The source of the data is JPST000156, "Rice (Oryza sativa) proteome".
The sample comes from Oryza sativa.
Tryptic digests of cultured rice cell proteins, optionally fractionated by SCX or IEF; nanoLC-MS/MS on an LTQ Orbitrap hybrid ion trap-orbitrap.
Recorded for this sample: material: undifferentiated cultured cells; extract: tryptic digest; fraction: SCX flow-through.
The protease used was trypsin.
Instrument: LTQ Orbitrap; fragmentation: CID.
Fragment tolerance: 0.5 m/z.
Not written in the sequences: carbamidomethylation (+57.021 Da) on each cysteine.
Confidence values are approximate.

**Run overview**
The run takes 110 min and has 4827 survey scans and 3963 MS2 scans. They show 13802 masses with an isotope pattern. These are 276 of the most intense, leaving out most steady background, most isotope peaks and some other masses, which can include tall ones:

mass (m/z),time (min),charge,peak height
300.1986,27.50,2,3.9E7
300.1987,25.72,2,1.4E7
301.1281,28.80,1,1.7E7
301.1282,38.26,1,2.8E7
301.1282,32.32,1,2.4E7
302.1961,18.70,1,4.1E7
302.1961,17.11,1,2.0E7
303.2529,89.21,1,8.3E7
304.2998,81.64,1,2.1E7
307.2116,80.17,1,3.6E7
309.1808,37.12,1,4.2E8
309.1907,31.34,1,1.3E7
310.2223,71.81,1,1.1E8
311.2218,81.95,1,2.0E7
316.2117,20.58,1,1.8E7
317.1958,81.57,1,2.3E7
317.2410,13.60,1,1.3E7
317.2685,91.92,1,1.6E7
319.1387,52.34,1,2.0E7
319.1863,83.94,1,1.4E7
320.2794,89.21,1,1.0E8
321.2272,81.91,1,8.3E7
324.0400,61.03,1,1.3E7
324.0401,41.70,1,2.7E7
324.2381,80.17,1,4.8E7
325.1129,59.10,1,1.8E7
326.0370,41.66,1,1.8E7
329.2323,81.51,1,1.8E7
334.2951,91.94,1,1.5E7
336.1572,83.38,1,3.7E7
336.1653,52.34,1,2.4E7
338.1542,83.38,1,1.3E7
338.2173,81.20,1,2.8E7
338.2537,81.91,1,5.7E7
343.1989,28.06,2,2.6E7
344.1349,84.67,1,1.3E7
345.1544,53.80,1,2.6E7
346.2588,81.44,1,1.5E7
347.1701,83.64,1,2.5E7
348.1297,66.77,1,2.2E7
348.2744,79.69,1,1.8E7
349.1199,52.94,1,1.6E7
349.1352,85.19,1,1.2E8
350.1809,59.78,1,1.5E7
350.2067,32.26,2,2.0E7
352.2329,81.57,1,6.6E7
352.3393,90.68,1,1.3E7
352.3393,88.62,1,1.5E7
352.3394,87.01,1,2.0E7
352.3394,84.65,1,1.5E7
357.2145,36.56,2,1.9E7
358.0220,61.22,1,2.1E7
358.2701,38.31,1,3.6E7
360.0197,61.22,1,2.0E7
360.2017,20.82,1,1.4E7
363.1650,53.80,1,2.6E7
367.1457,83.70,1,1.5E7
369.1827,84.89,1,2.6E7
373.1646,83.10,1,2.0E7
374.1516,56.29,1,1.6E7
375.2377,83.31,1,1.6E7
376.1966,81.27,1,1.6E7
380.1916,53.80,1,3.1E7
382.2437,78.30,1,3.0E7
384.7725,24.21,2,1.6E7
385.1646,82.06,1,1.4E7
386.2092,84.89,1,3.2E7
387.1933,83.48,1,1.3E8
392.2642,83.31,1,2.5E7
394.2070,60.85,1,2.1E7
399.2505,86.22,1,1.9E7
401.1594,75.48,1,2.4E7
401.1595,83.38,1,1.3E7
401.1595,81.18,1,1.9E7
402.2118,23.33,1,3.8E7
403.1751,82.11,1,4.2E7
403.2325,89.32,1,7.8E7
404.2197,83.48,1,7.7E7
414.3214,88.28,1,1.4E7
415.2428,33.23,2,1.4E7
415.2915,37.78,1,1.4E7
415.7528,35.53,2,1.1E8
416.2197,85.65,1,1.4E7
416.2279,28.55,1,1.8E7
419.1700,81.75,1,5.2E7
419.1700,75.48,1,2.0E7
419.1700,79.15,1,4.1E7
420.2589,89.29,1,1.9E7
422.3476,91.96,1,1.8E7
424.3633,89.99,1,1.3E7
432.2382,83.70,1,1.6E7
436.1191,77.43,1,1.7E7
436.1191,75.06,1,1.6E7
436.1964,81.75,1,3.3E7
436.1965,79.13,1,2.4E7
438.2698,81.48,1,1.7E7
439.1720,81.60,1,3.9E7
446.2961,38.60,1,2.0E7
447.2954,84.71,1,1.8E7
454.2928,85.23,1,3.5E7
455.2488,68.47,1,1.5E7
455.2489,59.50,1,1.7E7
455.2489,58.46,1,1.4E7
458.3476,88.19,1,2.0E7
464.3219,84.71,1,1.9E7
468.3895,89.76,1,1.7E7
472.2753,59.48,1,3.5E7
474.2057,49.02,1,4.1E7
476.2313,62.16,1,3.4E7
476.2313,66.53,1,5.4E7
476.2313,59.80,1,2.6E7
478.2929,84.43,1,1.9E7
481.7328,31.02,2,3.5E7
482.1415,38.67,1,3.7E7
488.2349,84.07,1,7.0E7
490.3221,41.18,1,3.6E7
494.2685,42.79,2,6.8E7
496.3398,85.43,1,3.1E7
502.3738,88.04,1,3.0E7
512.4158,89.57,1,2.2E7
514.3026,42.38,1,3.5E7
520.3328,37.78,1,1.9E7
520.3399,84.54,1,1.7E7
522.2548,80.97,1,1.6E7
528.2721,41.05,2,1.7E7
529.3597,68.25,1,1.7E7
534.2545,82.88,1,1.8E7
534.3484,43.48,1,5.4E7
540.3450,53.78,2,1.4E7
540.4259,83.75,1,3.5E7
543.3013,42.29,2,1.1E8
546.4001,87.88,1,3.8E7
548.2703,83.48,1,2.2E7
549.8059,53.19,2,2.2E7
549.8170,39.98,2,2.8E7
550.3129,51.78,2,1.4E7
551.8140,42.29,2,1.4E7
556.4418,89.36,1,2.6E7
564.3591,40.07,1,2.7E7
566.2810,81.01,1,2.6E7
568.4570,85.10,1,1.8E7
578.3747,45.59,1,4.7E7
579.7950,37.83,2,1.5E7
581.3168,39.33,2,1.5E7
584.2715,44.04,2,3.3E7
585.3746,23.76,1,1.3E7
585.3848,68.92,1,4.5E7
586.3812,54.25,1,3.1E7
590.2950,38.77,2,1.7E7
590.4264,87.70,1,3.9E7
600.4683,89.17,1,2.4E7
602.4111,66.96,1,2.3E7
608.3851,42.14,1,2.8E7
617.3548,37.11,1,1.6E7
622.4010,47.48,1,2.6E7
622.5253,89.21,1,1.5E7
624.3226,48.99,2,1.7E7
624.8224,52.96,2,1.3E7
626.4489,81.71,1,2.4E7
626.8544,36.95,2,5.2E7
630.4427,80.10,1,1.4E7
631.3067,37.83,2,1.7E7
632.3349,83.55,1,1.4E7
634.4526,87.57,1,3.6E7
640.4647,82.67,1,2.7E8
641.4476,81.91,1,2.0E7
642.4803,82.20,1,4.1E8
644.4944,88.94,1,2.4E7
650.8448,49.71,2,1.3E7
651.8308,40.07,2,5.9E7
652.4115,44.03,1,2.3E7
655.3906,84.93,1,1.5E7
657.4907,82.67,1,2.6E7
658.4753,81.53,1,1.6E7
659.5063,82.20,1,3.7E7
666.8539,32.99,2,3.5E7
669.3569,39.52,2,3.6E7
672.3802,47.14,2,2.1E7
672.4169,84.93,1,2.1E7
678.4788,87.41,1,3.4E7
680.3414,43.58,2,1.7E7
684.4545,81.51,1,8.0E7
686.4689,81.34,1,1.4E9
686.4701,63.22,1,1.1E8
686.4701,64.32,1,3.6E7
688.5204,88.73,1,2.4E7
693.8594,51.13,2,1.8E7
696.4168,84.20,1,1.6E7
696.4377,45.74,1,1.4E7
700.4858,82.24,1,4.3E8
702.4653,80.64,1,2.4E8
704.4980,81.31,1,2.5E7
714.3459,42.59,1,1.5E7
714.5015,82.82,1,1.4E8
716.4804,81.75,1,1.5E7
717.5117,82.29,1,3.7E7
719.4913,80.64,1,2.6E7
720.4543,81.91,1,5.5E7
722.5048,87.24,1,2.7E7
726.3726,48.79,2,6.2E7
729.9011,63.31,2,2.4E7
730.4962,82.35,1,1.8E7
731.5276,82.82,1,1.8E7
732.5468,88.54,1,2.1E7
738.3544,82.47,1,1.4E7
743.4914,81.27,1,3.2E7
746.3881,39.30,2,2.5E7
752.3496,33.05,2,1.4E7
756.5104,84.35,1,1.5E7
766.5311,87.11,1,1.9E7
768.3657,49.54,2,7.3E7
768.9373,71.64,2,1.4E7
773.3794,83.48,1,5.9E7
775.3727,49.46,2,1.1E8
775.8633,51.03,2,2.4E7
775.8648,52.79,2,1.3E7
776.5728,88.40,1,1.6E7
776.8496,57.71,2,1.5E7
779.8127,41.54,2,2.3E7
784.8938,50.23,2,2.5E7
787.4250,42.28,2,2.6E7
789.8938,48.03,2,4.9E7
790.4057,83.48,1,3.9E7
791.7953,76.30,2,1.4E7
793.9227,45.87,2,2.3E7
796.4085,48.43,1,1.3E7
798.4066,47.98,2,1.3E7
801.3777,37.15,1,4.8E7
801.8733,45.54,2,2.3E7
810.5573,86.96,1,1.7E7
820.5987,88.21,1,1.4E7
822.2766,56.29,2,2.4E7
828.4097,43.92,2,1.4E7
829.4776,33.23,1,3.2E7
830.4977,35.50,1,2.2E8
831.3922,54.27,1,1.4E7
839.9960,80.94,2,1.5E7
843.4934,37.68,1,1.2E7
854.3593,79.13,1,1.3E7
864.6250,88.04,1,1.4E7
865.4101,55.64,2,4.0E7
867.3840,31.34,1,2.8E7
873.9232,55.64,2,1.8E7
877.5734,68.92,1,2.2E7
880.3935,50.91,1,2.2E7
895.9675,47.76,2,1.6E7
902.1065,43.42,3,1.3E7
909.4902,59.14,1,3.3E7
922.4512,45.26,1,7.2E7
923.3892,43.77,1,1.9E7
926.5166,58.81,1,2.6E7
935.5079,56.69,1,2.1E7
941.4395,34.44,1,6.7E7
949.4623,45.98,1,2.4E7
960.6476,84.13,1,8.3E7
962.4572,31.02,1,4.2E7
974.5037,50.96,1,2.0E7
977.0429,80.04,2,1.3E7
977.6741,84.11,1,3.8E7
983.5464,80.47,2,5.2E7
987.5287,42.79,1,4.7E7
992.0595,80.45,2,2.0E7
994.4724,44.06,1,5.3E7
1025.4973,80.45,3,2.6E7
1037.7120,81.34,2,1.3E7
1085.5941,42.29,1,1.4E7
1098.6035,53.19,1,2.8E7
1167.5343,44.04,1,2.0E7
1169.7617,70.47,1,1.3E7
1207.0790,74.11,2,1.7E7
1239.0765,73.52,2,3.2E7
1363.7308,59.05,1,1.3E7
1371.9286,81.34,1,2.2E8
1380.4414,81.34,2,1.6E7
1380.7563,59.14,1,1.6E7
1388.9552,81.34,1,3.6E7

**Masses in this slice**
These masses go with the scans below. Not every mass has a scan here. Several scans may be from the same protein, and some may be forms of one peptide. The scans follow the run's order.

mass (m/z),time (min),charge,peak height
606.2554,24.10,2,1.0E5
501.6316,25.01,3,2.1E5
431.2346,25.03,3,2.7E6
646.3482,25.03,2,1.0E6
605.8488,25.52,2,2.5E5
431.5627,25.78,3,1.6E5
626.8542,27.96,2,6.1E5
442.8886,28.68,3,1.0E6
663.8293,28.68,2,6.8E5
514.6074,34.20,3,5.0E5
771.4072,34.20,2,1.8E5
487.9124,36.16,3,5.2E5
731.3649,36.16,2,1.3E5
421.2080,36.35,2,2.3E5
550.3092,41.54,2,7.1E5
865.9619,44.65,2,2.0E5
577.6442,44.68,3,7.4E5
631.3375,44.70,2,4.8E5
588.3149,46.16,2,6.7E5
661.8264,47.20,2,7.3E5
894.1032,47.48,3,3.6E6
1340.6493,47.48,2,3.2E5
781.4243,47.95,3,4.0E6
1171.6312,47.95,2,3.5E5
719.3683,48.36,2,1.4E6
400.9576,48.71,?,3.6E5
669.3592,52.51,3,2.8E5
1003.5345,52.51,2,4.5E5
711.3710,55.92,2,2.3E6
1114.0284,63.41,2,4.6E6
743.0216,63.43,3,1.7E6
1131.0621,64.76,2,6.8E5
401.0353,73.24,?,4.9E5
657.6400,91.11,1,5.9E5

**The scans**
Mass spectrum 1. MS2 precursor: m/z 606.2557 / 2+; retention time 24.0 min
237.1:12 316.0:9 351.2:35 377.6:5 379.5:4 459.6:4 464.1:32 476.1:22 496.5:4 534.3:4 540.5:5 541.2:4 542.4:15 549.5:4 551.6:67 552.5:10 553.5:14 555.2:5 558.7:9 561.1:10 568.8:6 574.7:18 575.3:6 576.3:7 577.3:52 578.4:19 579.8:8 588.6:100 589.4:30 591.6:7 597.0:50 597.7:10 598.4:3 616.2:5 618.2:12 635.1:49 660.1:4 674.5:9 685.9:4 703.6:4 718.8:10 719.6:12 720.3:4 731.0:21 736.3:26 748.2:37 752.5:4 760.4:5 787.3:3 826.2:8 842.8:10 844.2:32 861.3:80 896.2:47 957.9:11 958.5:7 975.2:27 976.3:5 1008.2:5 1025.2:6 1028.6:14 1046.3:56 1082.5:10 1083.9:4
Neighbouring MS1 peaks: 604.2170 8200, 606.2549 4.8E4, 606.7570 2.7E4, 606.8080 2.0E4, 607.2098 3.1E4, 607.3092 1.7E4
Candidate peptides:
  SVECTGNINAM[Oxidation] [0.99]
From: Alcohol dehydrogenase 1 (ADH1, Q2R8Z5)
Interpreted peaks: 237.1 (y2) | 316.0 (b3) | 351.2 (y3) | 464.1 (y4) | 476.1 (b4) | 561.1 (y5-NH3) | 577.3 (b5) | 578.4 (b5 13C) | 597.0 (precursor-H2O++) | 616.2 (b6-H2O) | 618.2 (y6-NH3) | 635.1 (y6) | 736.3 (y7) | 748.2 (b7) | 861.3 (b8) | 896.2 (y8) | 975.2 (b9) | 976.3 (b9 13C) | 1025.2 (y9) | 1046.3 (b10)

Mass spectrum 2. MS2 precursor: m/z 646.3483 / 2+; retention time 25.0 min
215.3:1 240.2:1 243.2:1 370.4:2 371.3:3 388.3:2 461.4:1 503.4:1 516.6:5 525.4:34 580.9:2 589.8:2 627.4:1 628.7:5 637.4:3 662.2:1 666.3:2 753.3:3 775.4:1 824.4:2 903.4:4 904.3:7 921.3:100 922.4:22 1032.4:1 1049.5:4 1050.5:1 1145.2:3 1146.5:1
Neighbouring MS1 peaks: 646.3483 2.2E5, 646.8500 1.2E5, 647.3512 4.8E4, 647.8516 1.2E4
Candidate peptides:
  LEKPASYDQIK [0.99]
From: Glyceraldehyde-3-phosphate dehydrogenase 2, cytosolic (GAPC2, Q7FAH2) (or a close relative)
Interpreted peaks: 388.3 (y3) | 525.4 (y9++) | 589.8 (y10++) | 637.4 (precursor-H2O++) | 753.3 (y6) | 824.4 (y7) | 903.4 (y8-H2O) | 921.3 (y8) | 922.4 (y8 13C) | 1049.5 (y9) | 1050.5 (y9 13C)

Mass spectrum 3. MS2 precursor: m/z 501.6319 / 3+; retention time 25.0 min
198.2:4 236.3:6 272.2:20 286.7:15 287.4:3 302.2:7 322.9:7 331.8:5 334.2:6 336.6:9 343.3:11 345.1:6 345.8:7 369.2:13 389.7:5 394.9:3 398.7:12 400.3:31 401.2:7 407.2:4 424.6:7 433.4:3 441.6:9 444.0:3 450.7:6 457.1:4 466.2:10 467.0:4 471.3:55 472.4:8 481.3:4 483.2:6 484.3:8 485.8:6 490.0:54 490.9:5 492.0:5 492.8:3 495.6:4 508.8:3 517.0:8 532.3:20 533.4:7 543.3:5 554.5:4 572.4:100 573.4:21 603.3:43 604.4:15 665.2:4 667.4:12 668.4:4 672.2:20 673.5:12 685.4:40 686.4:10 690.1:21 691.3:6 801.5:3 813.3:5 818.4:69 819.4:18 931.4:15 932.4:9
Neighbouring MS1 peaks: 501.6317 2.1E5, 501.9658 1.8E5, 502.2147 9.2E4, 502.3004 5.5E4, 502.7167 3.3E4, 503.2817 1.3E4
Candidate peptides:
  RVIYASQLTAKPR [0.99]
From: Elongation factor 2 (Os02g0519900, A3A7F2)
Interpreted peaks: 272.2 (y2) | 286.7 (y5++) | 302.2 (b5++) | 336.6 (b6-H2O++) | 343.3 (y6++) | 345.8 (b6++) | 369.2 (b3) | 400.3 (y3) | 401.2 (y3 13C) | 407.2 (y7++) | 450.7 (y8++) | 466.2 (b8++) | 471.3 (y4) | 472.4 (y4 13C) | 517.0 (b9++) | 532.3 (b4) | 533.4 (b4 13C) | 572.4 (y5) | 573.4 (y5 13C) | 603.3 (b5) | 604.4 (b5 13C) | 667.4 (y6-H2O) | 668.4 (y6-H2O 13C) | 685.4 (y6) | 686.4 (y6 13C) | 818.4 (b7) | 819.4 (b7 13C) | 931.4 (b8) | 932.4 (b8 13C)

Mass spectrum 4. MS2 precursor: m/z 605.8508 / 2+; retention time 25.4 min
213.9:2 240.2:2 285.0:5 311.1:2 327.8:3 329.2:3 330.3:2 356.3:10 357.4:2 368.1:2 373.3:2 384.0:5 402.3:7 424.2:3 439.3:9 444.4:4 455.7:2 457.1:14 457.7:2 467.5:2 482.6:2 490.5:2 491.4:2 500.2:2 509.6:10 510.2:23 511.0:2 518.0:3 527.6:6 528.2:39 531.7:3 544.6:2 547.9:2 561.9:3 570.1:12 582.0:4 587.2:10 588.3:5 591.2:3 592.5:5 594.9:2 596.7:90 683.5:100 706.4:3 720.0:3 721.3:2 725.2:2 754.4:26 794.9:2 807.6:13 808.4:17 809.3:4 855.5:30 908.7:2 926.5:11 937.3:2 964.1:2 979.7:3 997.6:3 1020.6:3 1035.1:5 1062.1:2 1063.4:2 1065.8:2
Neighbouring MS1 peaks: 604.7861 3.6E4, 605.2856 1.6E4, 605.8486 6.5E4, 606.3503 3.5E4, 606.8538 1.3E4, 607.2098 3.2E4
Candidate peptides:
  AAAAATAPAAAVVR [0.99]
From: Probable aldo-keto reductase 3 (Os04g0339400, Q7XQ45) (or a close relative)
Interpreted peaks: 356.3 (b5) | 357.4 (b5 13C) | 373.3 (y3) | 439.3 (b6-H2O) | 444.4 (y4) | 457.1 (b6) | 510.2 (b7-H2O) | 528.2 (b7) | 570.1 (y13++) | 596.7 (precursor-H2O++) | 683.5 (y7) | 754.4 (y8) | 855.5 (y9) | 926.5 (y10) | 979.7 (y11-H2O) | 997.6 (y11)

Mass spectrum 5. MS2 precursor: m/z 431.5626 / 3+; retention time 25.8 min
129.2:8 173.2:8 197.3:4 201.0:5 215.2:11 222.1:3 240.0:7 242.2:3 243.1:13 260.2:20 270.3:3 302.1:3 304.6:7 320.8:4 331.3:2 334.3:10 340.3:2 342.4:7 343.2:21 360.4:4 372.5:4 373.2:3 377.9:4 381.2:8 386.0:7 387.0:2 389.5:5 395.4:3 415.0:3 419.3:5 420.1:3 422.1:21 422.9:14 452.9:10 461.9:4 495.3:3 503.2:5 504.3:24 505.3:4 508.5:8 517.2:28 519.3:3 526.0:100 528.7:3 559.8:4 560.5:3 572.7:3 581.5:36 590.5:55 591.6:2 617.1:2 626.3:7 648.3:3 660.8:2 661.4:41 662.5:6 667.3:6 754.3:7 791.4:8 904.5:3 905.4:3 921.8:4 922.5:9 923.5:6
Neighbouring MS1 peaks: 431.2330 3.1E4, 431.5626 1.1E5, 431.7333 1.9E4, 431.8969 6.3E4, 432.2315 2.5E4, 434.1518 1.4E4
Candidate peptides:
  LEKPASYDQ[Deamidated]IK [0.99]
From: Glyceraldehyde-3-phosphate dehydrogenase 2, cytosolic (GAPC2, Q7FAH2) (or a close relative)
Interpreted peaks: 215.2 (a2) | 243.1 (b2) | 260.2 (y2) | 270.3 (b5++) | 334.3 (y5++) | 343.2 (a3) | 452.9 (b8++ or y8-H2O++) | 461.9 (y8++) | 504.3 (y4) | 505.3 (y4 13C) | 526.0 (y9++) | 581.5 (y10-H2O++) | 590.5 (y10++) | 626.3 (b6) | 667.3 (y5) | 754.3 (y6) | 904.5 (b8) | 922.5 (y8) | 923.5 (y8 13C)

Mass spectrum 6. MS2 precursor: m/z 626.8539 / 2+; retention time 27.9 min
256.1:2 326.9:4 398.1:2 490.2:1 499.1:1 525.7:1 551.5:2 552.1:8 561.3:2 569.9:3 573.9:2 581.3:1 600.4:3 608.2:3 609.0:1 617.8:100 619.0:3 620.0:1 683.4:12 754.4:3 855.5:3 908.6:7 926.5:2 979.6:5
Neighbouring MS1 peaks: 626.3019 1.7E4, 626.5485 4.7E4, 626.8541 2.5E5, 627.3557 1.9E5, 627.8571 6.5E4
Relative to scan 4, the neutral mass is about 42.01 Da heavier. Recurring here: scan 4's y7, y8, y9 and y10.
Candidate peptides:
  [Acetyl]-AAAAATAPAAAVVR [0.90]
From: Probable aldo-keto reductase 3 (Os04g0339400, Q7XQ45) (or a close relative)
Interpreted peaks: 326.9 (b4) | 552.1 (b7-H2O) | 617.8 (precursor-H2O++) | 683.4 (y7) | 754.4 (y8) | 855.5 (y9) | 908.6 (y10-H2O) | 926.5 (y10)

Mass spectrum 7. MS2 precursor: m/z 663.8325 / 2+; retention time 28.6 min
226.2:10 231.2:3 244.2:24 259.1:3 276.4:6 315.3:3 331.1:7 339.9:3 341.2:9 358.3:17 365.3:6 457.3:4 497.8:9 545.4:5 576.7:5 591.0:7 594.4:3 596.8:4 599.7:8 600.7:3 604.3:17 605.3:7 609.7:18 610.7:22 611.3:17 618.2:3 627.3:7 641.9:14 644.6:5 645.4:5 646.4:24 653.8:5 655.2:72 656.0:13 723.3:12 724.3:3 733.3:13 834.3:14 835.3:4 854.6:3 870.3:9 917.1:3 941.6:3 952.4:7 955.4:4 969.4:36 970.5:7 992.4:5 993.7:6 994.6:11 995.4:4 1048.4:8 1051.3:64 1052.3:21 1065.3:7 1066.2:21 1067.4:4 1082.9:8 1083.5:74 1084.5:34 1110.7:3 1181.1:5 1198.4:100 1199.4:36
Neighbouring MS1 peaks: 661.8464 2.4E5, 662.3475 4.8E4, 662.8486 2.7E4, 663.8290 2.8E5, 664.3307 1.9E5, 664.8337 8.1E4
Candidate peptides:
  KFGCTEFVNPK [0.99]
From: Alcohol dehydrogenase 1 (ADH1, Q2R8Z5)
Interpreted peaks: 226.2 (y2-H2O) | 244.2 (y2) | 259.1 (b2-NH3) | 315.3 (b3-H2O) | 341.2 (y3-NH3) | 358.3 (y3) | 457.3 (y4) | 497.8 (y8++) | 594.4 (b5) | 599.7 (y10++) | 604.3 (y5) | 605.3 (y5 13C) | 655.2 (precursor-H2O++) | 723.3 (b6) | 724.3 (b6 13C) | 733.3 (y6) | 834.3 (y7) | 835.3 (y7 13C) | 870.3 (b7) | 952.4 (b8-NH3) | 969.4 (b8) | 970.5 (b8 13C) | 994.6 (y8) | 1051.3 (y9) | 1052.3 (y9 13C) | 1083.5 (b9) | 1084.5 (b9 13C) | 1198.4 (y10) | 1199.4 (y10 13C)

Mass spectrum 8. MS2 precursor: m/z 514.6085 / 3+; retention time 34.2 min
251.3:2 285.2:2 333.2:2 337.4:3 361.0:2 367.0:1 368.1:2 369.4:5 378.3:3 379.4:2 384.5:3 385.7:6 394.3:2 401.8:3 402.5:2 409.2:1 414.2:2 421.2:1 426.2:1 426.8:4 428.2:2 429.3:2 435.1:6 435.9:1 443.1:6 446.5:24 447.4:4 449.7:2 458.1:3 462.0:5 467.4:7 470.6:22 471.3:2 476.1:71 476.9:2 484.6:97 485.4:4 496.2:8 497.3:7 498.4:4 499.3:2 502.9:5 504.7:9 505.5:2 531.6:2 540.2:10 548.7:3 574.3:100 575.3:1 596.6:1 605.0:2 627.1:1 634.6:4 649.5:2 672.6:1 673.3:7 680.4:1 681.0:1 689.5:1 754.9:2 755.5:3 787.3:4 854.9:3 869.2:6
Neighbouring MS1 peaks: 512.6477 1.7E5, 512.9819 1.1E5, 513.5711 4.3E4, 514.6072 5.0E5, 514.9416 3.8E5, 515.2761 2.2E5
Candidate peptides:
  IHNFDQNVGALSVK [0.99]
From: Probable aldo-keto reductase 3 (Os04g0339400, Q7XQ45) (or a close relative)
Interpreted peaks: 333.2 (y3) | 435.1 (b7++) | 446.5 (y4) | 447.4 (y4 13C) | 476.1 (b8-H2O++ or b8-NH3++) | 484.6 (b8++) | 504.7 (b9-NH3++ or b9-H2O++) | 540.2 (b10-NH3++ or b10-H2O++) | 548.7 (b10++) | 574.3 (y6) | 575.3 (y6 13C) | 673.3 (y7) | 787.3 (y8) | 869.2 (b7)

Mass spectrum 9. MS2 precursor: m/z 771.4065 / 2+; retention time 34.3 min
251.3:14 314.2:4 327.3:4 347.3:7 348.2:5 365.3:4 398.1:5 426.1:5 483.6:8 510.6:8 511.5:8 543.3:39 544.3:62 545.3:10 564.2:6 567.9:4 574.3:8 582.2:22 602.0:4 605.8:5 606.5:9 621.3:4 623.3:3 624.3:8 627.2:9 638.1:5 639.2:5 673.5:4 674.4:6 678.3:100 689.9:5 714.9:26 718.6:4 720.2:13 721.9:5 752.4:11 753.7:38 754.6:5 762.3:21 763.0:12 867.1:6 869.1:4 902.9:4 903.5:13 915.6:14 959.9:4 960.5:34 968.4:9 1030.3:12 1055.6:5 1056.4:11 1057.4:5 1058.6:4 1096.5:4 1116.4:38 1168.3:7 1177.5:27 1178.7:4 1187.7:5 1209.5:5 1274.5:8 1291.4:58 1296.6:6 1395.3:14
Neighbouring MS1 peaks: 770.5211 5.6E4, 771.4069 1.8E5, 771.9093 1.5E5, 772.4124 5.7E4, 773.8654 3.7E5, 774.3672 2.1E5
Same neutral mass as scan 8, at another charge and at about the same time. The peaks in common include scan 8's b7, y6 and y7.
Candidate peptides:
  IHNFDQNVGALSVK [0.99]
From: Probable aldo-keto reductase 3 (Os04g0339400, Q7XQ45) (or a close relative)
Interpreted peaks: 251.3 (b2) | 574.3 (y6) | 627.2 (b5) | 673.5 (y7) | 714.9 (y13++) | 762.3 (precursor-H2O++) | 869.1 (b7) | 915.6 (y9) | 968.4 (b8) | 1030.3 (y10) | 1096.5 (b10) | 1177.5 (y11) | 1178.7 (y11 13C) | 1209.5 (b11) | 1274.5 (y12-NH3) | 1291.4 (y12) | 1296.6 (b12)

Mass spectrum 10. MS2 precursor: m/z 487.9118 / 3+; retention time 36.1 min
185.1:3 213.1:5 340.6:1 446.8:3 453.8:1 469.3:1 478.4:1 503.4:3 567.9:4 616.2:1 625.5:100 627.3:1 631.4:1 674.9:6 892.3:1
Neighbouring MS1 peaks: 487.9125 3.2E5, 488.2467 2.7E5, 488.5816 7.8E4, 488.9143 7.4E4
Candidate peptides:
  LVDELPDDDFRK [0.99]
From: Probable aldo-keto reductase 3 (Os04g0339400, Q7XQ45) (or a close relative)
Interpreted peaks: 185.1 (a2) | 213.1 (b2) | 446.8 (y7++) | 503.4 (y8++) | 567.9 (y9++) | 625.5 (y10++) | 674.9 (y11++) | 892.3 (y7)

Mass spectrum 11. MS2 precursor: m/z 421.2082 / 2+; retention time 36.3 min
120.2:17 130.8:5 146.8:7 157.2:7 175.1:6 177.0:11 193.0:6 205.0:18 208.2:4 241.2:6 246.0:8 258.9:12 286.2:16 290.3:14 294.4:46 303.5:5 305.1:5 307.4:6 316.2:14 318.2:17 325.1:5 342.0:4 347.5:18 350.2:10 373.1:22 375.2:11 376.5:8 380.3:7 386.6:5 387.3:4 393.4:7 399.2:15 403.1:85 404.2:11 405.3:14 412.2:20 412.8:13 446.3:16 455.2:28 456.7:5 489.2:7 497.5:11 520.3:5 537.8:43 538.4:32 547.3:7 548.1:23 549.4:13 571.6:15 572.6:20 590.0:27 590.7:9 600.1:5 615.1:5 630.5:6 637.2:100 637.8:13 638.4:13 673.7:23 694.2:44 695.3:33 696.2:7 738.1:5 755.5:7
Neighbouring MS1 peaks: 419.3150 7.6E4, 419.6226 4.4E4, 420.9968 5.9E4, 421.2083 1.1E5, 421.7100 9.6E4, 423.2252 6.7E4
Candidate peptides:
  FGVDEFK [0.90]
From: Elongation factor 2 (Os02g0519900, A3A7F2)
Interpreted peaks: 146.8 (y1) | 177.0 (a2) | 205.0 (b2) | 286.2 (b3-H2O) | 294.4 (y2) | 412.2 (precursor-H2O++) | 538.4 (y4) | 548.1 (b5) | 637.2 (y5) | 694.2 (y6)

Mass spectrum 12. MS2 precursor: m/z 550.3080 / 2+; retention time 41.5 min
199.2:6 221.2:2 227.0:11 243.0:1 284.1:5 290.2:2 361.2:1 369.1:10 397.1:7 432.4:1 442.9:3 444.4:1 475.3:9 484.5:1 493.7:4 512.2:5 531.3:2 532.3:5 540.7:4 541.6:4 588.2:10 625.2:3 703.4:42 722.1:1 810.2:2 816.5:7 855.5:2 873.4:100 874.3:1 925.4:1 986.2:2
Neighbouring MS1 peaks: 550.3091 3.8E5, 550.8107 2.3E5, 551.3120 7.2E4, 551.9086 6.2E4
Candidate peptides:
  IIGIDLNAN[Deamidated]R [0.98]
From: Alcohol dehydrogenase 1 (ADH1, Q2R8Z5)
Interpreted peaks: 199.2 (a2) | 227.0 (b2) | 284.1 (b3) | 369.1 (a4) | 397.1 (b4) | 475.3 (y4) | 493.7 (y9++) | 512.2 (b5) | 588.2 (y5) | 625.2 (b6) | 703.4 (y6) | 810.2 (b8) | 816.5 (y7) | 855.5 (y8-H2O) | 873.4 (y8) | 874.3 (y8 13C) | 925.4 (b9)

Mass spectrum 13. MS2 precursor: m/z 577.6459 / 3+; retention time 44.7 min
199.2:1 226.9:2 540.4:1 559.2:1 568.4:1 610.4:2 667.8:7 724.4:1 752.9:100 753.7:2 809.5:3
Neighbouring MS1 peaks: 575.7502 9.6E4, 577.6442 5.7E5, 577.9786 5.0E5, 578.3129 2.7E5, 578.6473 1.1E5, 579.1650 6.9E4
Candidate peptides:
  IIGIDLNANRFEEAR [0.90]
From: Alcohol dehydrogenase 1 (ADH1, Q2R8Z5)
Interpreted peaks: 226.9 (b2) | 667.8 (y11++) | 752.9 (y13++) | 809.5 (y14++)

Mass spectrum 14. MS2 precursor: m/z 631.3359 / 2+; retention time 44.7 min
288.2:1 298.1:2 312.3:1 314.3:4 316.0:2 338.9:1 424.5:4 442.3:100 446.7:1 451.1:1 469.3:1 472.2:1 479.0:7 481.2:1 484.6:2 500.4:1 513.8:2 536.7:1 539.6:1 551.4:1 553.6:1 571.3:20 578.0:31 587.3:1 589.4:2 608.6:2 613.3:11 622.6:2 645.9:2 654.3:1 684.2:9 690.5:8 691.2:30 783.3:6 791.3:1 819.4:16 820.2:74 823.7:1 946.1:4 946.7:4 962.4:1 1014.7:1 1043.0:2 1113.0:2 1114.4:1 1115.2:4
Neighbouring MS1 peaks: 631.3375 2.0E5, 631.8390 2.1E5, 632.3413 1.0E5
Candidate peptides:
  [Acetyl]-SSVYVLEPPTK [0.99]
From: Os01g0582400 protein (Os01g0582400, A2ZUR6)
Interpreted peaks: 442.3 (y4) | 479.0 (b4) | 571.3 (y5) | 578.0 (b5) | 684.2 (y6) | 691.2 (b6) | 783.3 (y7) | 820.2 (b7) | 1115.2 (b10)

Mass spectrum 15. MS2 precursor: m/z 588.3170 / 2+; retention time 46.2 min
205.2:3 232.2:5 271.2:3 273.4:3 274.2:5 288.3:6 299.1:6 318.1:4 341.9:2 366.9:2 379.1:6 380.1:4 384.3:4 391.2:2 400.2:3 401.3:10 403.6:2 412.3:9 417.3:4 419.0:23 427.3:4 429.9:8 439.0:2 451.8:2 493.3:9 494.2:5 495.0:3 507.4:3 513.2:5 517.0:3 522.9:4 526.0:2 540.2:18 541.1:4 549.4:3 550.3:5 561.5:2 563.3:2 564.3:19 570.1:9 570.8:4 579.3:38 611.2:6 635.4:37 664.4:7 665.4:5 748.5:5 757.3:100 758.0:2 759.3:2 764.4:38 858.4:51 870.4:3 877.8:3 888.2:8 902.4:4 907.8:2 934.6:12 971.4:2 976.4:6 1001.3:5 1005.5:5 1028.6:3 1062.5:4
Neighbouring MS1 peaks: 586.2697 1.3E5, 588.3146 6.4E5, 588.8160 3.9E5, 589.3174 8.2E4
Candidate peptides:
  FGITPAWEVR [0.95]
From: Probable aldo-keto reductase 3 (Os04g0339400, Q7XQ45) (or a close relative)
Interpreted peaks: 205.2 (b2) | 274.2 (y2) | 318.1 (b3) | 391.2 (a4) | 401.3 (b4-H2O) | 419.0 (b4) | 579.3 (precursor-H2O++) | 757.3 (y6) | 858.4 (y7) | 902.4 (b8) | 971.4 (y8) | 1028.6 (y9)

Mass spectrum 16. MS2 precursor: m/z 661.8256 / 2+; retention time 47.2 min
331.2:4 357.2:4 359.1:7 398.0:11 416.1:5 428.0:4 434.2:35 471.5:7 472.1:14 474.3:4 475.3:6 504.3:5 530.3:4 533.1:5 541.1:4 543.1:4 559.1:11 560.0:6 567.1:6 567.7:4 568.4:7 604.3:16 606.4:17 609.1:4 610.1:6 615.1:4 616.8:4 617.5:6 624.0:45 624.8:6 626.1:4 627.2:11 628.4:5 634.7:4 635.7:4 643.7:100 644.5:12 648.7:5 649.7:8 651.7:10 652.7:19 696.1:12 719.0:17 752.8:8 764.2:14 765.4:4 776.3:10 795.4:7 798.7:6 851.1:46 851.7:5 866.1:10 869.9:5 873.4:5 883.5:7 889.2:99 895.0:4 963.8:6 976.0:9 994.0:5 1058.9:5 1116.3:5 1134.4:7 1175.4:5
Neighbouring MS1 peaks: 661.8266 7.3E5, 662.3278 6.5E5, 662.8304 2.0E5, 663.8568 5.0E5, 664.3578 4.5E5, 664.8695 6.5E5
Candidate peptides:
  VCVLSCGISTGLG [0.99]
From: Alcohol dehydrogenase 1 (ADH1, Q2R8Z5)
Interpreted peaks: 359.1 (b3) | 416.1 (y5-H2O) | 434.2 (y5) | 472.1 (b4) | 541.1 (b5-H2O) | 559.1 (b5) | 560.0 (b5 13C) | 604.3 (y7) | 652.7 (precursor-H2O++) | 719.0 (b6) | 764.2 (y8) | 765.4 (y8 13C) | 776.3 (b7) | 851.1 (y9) | 889.2 (b8) | 1116.3 (b11-H2O) | 1134.4 (b11)

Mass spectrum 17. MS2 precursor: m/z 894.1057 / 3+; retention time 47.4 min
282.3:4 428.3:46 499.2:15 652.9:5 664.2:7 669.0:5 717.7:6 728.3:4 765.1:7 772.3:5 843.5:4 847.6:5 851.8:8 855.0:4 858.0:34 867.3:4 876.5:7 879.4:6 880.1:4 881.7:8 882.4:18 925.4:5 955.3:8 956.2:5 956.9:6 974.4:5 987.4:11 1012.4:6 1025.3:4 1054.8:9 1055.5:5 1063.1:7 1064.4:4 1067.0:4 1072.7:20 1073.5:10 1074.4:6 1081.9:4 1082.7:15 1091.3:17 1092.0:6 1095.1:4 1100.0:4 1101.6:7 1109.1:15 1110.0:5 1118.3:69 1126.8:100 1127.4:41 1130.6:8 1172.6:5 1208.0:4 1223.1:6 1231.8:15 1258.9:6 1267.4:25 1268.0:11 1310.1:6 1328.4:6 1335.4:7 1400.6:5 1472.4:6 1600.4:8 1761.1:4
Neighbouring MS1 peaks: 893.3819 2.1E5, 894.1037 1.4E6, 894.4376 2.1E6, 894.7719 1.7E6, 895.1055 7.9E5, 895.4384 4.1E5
Candidate peptides:
  EYKPDIDIVSNASCTTNCLAPLAK [0.90]
From: Glyceraldehyde-3-phosphate dehydrogenase 2, cytosolic (GAPC2, Q7FAH2)
Interpreted peaks: 428.3 (y4) | 499.2 (y5) | 664.2 (b12-H2O++) | 728.3 (b6-H2O) | 772.3 (y7) | 847.6 (b15++) | 955.3 (b17++) | 974.4 (b8) | 987.4 (y9) | 1055.5 (b9-H2O) | 1073.5 (b9) | 1074.4 (b9 13C) | 1081.9 (y20++) | 1091.3 (b19++) | 1118.3 (b20-H2O++) | 1126.8 (b20++) | 1130.6 (y21++) | 1223.1 (b22-H2O++) | 1231.8 (b22++) | 1268.0 (b23++) | 1335.4 (y12)

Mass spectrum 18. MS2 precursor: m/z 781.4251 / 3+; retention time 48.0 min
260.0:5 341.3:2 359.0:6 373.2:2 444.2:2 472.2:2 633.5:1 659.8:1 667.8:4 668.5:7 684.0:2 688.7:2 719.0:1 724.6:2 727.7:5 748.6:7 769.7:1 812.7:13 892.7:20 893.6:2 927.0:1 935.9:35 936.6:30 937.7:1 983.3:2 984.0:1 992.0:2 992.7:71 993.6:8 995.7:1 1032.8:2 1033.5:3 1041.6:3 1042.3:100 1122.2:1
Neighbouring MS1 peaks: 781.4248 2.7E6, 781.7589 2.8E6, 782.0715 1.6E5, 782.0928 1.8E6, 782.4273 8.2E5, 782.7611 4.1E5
Candidate peptides:
  VCVLSCGISTGLGATINVAKPPK [0.90]
From: Alcohol dehydrogenase 1 (ADH1, Q2R8Z5)
Interpreted peaks: 260.0 (b2) | 359.0 (b3) | 472.2 (b4) | 727.7 (y15++) | 748.6 (y22+++) | 812.7 (y17++) | 892.7 (y18++) | 935.9 (y19++) | 983.3 (y20-H2O++) | 992.7 (y20++) | 1042.3 (y21++)

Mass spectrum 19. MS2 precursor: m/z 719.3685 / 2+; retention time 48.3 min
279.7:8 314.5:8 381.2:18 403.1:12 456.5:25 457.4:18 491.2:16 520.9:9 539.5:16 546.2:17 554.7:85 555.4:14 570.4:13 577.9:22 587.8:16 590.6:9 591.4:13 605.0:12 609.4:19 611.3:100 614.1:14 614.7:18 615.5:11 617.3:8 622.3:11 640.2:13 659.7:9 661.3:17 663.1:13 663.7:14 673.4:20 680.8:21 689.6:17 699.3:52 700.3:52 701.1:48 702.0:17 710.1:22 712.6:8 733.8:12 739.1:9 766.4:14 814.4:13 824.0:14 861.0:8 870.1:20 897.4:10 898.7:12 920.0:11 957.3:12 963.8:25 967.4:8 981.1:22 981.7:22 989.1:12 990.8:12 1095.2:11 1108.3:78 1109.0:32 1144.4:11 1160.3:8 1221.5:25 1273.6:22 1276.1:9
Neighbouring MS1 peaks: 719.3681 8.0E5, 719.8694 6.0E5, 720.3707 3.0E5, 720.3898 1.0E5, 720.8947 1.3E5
Candidate peptides:
  TDLPNVVELYM[Oxidation]K [0.99]
From: Alcohol dehydrogenase 1 (ADH1, Q2R8Z5) (or a close relative)
Interpreted peaks: 554.7 (y9++) | 570.4 (y4) | 611.3 (y10++) | 622.3 (b6-H2O) | 640.2 (b6) | 699.3 (y5) | 897.4 (y7) | 1108.3 (y9) | 1144.4 (b10) | 1221.5 (y10) | 1273.6 (b11-H2O)

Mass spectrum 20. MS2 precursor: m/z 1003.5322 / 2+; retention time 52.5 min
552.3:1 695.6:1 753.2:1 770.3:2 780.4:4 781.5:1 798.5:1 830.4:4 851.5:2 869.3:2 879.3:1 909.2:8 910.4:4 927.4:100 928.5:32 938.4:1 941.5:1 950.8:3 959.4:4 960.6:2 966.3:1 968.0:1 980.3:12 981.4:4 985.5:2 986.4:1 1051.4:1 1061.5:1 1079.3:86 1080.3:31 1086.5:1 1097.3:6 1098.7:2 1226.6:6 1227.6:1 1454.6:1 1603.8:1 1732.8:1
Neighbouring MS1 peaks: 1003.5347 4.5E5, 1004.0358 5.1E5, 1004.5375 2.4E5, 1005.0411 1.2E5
Candidate peptides:
  PLVIEEVEVAPPQAMEVR [0.90]
From: Alcohol dehydrogenase 1 (ADH1, Q2R8Z5)
Interpreted peaks: 552.3 (b5) | 780.4 (b7) | 781.5 (b7 13C) | 830.4 (y7) | 909.2 (b8 or y8-H2O) | 927.4 (y8) | 928.5 (y8 13C) | 980.3 (y9-H2O) | 1061.5 (b10-H2O) | 1097.3 (y10) | 1226.6 (y11) | 1227.6 (y11 13C) | 1603.8 (b15) | 1732.8 (b16)

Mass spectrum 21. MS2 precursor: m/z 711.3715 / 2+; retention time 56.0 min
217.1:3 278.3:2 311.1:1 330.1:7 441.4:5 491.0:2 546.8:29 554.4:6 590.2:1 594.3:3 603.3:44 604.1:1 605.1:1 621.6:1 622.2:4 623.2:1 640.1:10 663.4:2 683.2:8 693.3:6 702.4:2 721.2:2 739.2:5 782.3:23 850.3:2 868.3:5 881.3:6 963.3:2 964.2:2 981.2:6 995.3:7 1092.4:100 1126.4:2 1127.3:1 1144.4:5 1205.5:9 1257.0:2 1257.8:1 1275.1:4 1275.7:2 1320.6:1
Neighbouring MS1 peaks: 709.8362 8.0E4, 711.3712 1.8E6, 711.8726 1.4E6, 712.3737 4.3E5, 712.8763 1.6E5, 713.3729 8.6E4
Compared with scan 19, the neutral mass is about 15.99 Da lighter. The peaks in common include scan 19's b6 and b10. Moved by the same mass, divided by the ion's charge: scan 19's y4 to 554.4, y5 to 683.2, y7 to 881.3, y9 to 1092.4, y9++ to 546.8.
Candidate peptides:
  TDLPNVVELYMK [0.99]
From: Alcohol dehydrogenase 1 (ADH1, Q2R8Z5) (or a close relative)
Interpreted peaks: 217.1 (b2) | 330.1 (b3) | 546.8 (y9++) | 554.4 (y4) | 594.3 (y10-H2O++) | 603.3 (y10++) | 622.2 (b6-H2O) | 640.1 (b6) | 683.2 (y5) | 702.4 (precursor-H2O++) | 721.2 (b7-H2O) | 739.2 (b7) | 782.3 (y6) | 850.3 (b8-H2O) | 868.3 (b8) | 881.3 (y7) | 963.3 (b9-H2O) | 964.2 (b9-H2O 13C) | 981.2 (b9) | 995.3 (y8) | 1092.4 (y9) | 1144.4 (b10) | 1205.5 (y10)

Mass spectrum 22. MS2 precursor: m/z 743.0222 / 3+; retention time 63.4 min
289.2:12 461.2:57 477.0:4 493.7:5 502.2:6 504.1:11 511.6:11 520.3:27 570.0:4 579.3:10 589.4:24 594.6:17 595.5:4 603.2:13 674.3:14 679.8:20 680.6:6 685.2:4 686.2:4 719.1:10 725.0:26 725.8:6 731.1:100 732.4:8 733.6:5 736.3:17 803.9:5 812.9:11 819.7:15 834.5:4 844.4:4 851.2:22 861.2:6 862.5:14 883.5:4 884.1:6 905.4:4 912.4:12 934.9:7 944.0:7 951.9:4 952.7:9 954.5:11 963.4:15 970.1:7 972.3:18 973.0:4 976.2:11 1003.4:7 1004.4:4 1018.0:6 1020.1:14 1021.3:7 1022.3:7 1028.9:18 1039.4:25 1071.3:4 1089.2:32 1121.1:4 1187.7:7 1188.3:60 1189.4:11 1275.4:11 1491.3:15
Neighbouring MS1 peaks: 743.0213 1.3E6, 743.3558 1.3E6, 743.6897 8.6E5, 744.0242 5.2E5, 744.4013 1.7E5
Candidate peptides:
  GILGYVEEDLVSTDFQGDNR [0.99]
From: Glyceraldehyde-3-phosphate dehydrogenase 2, cytosolic (GAPC2, Q7FAH2)
Interpreted peaks: 289.2 (y2) | 461.2 (y4) | 504.1 (b5) | 520.3 (y9++) | 570.0 (y10++) | 589.4 (y5) | 594.6 (b11++) | 603.2 (b6) | 679.8 (b13-H2O++) | 719.1 (y6-NH3) | 732.4 (b7) | 736.3 (y6) | 803.9 (y14-H2O++) | 812.9 (y14++) | 819.7 (b15++) | 851.2 (y7) | 861.2 (b8) | 862.5 (y15++) | 884.1 (b16++) | 912.4 (b17++) | 934.9 (y16-H2O++) | 944.0 (y16++) | 963.4 (y17-H2O++) | 970.1 (b18++) | 972.3 (y17++) | 976.2 (b9) | 1018.0 (b19-H2O++) | 1020.1 (y18-H2O++) | 1028.9 (y18++) | 1039.4 (y9) | 1089.2 (b10) | 1188.3 (b11) | 1189.4 (b11 13C) | 1275.4 (b12)

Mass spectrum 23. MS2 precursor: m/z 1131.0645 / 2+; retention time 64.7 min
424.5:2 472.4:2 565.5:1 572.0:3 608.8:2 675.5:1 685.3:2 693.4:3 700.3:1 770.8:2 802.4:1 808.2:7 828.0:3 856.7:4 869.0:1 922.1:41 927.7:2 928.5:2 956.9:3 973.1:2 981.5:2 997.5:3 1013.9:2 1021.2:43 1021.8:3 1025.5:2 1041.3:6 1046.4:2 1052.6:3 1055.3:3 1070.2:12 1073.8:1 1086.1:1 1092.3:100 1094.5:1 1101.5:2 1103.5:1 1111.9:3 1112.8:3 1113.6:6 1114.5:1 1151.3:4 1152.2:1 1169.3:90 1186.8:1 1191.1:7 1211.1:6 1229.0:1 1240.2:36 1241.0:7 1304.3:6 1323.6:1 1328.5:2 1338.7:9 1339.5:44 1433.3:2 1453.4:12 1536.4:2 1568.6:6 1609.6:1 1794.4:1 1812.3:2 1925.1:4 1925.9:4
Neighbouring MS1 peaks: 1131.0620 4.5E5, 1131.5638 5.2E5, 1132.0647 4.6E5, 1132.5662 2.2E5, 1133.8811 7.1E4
Candidate peptides:
  VALQSDDVELVAVNDPFITTD [0.90]
From: Glyceraldehyde-3-phosphate dehydrogenase 2, cytosolic (GAPC2, Q7FAH2)
Interpreted peaks: 808.2 (y7) | 828.0 (b8) | 922.1 (y8) | 1021.2 (y9) | 1070.2 (b10) | 1092.3 (y10) | 1151.3 (b11-H2O) | 1169.3 (b11) | 1240.2 (b12) | 1304.3 (y12) | 1339.5 (b13) | 1453.4 (b14) | 1568.6 (b15)

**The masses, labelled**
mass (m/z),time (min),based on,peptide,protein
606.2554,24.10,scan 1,SVECTGNINAM[Oxidation],ADH1
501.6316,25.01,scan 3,RVIYASQLTAKPR,Elongation factor 2 (A3A7F2)
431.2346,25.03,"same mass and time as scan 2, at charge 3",LEKPASYDQIK,GAPC2 (or a close relative)
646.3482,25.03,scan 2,LEKPASYDQIK,GAPC2 (or a close relative)
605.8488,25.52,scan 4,AAAAATAPAAAVVR,Os04g0339400 (or a close relative)
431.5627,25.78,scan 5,LEKPASYDQ[Deamidated]IK,GAPC2 (or a close relative)
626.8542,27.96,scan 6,[Acetyl]-AAAAATAPAAAVVR,Os04g0339400 (or a close relative)
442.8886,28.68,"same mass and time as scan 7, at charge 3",KFGCTEFVNPK,ADH1
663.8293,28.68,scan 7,KFGCTEFVNPK,ADH1
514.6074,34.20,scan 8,IHNFDQNVGALSVK,Os04g0339400 (or a close relative)
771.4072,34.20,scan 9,IHNFDQNVGALSVK,Os04g0339400 (or a close relative)
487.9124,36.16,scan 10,LVDELPDDDFRK,Os04g0339400 (or a close relative)
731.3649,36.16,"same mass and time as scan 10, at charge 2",LVDELPDDDFRK,Os04g0339400 (or a close relative)
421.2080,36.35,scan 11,FGVDEFK,Elongation factor 2 (A3A7F2)
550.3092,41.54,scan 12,IIGIDLNAN[Deamidated]R,ADH1
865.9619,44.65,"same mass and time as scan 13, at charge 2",IIGIDLNANRFEEAR,ADH1
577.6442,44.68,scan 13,IIGIDLNANRFEEAR,ADH1
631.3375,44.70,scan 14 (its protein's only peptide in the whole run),[Acetyl]-SSVYVLEPPTK,Os01g0582400 protein (A2ZUR6) (rests on one peptide)
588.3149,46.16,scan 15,FGITPAWEVR,Os04g0339400 (or a close relative)
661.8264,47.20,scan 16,VCVLSCGISTGLG,ADH1
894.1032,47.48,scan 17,EYKPDIDIVSNASCTTNCLAPLAK,GAPC2
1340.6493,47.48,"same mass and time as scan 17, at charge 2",EYKPDIDIVSNASCTTNCLAPLAK,GAPC2
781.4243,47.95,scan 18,VCVLSCGISTGLGATINVAKPPK,ADH1
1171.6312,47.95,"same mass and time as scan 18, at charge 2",VCVLSCGISTGLGATINVAKPPK,ADH1
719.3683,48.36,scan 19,TDLPNVVELYM[Oxidation]K,ADH1 (or a close relative)
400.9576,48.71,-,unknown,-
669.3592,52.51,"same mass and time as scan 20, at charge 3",PLVIEEVEVAPPQAMEVR,ADH1
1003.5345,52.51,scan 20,PLVIEEVEVAPPQAMEVR,ADH1
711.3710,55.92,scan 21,TDLPNVVELYMK,ADH1 (or a close relative)
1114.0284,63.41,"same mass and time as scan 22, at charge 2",GILGYVEEDLVSTDFQGDNR,GAPC2
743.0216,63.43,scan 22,GILGYVEEDLVSTDFQGDNR,GAPC2
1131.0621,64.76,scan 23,VALQSDDVELVAVNDPFITTD,GAPC2
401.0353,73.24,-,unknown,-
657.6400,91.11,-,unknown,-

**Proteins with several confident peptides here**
- Scans 1, 7, 12, 13, 16, 18, 19, 20 and 21: 8 peptides of Alcohol dehydrogenase 1 (ADH1, Q2R8Z5). These scans cover residues 21-38, 172-194, 222-247, 268-278 and 329-340 of its 379 residues. 1 of the peptides could also come from a close relative.
- Scans 2, 5, 17, 22 and 23: 4 peptides of Glyceraldehyde-3-phosphate dehydrogenase 2, cytosolic (GAPC2, Q7FAH2). These scans cover residues 21-41, 141-164, 251-261 and 274-293 of its 337 residues. 1 of the peptides could also come from a close relative.
- Scans 3 and 11: 2 peptides of Elongation factor 2 (Os02g0519900, A3A7F2). These scans cover residues 233-239 and 712-724 of its 843 residues.
- Scans 4, 6, 8, 9, 10 and 15: 4 peptides of Probable aldo-keto reductase 3 (Os04g0339400, Q7XQ45). These scans cover residues 2-15, 101-110, 230-241 and 296-309 of its 355 residues. Each could also come from a close relative.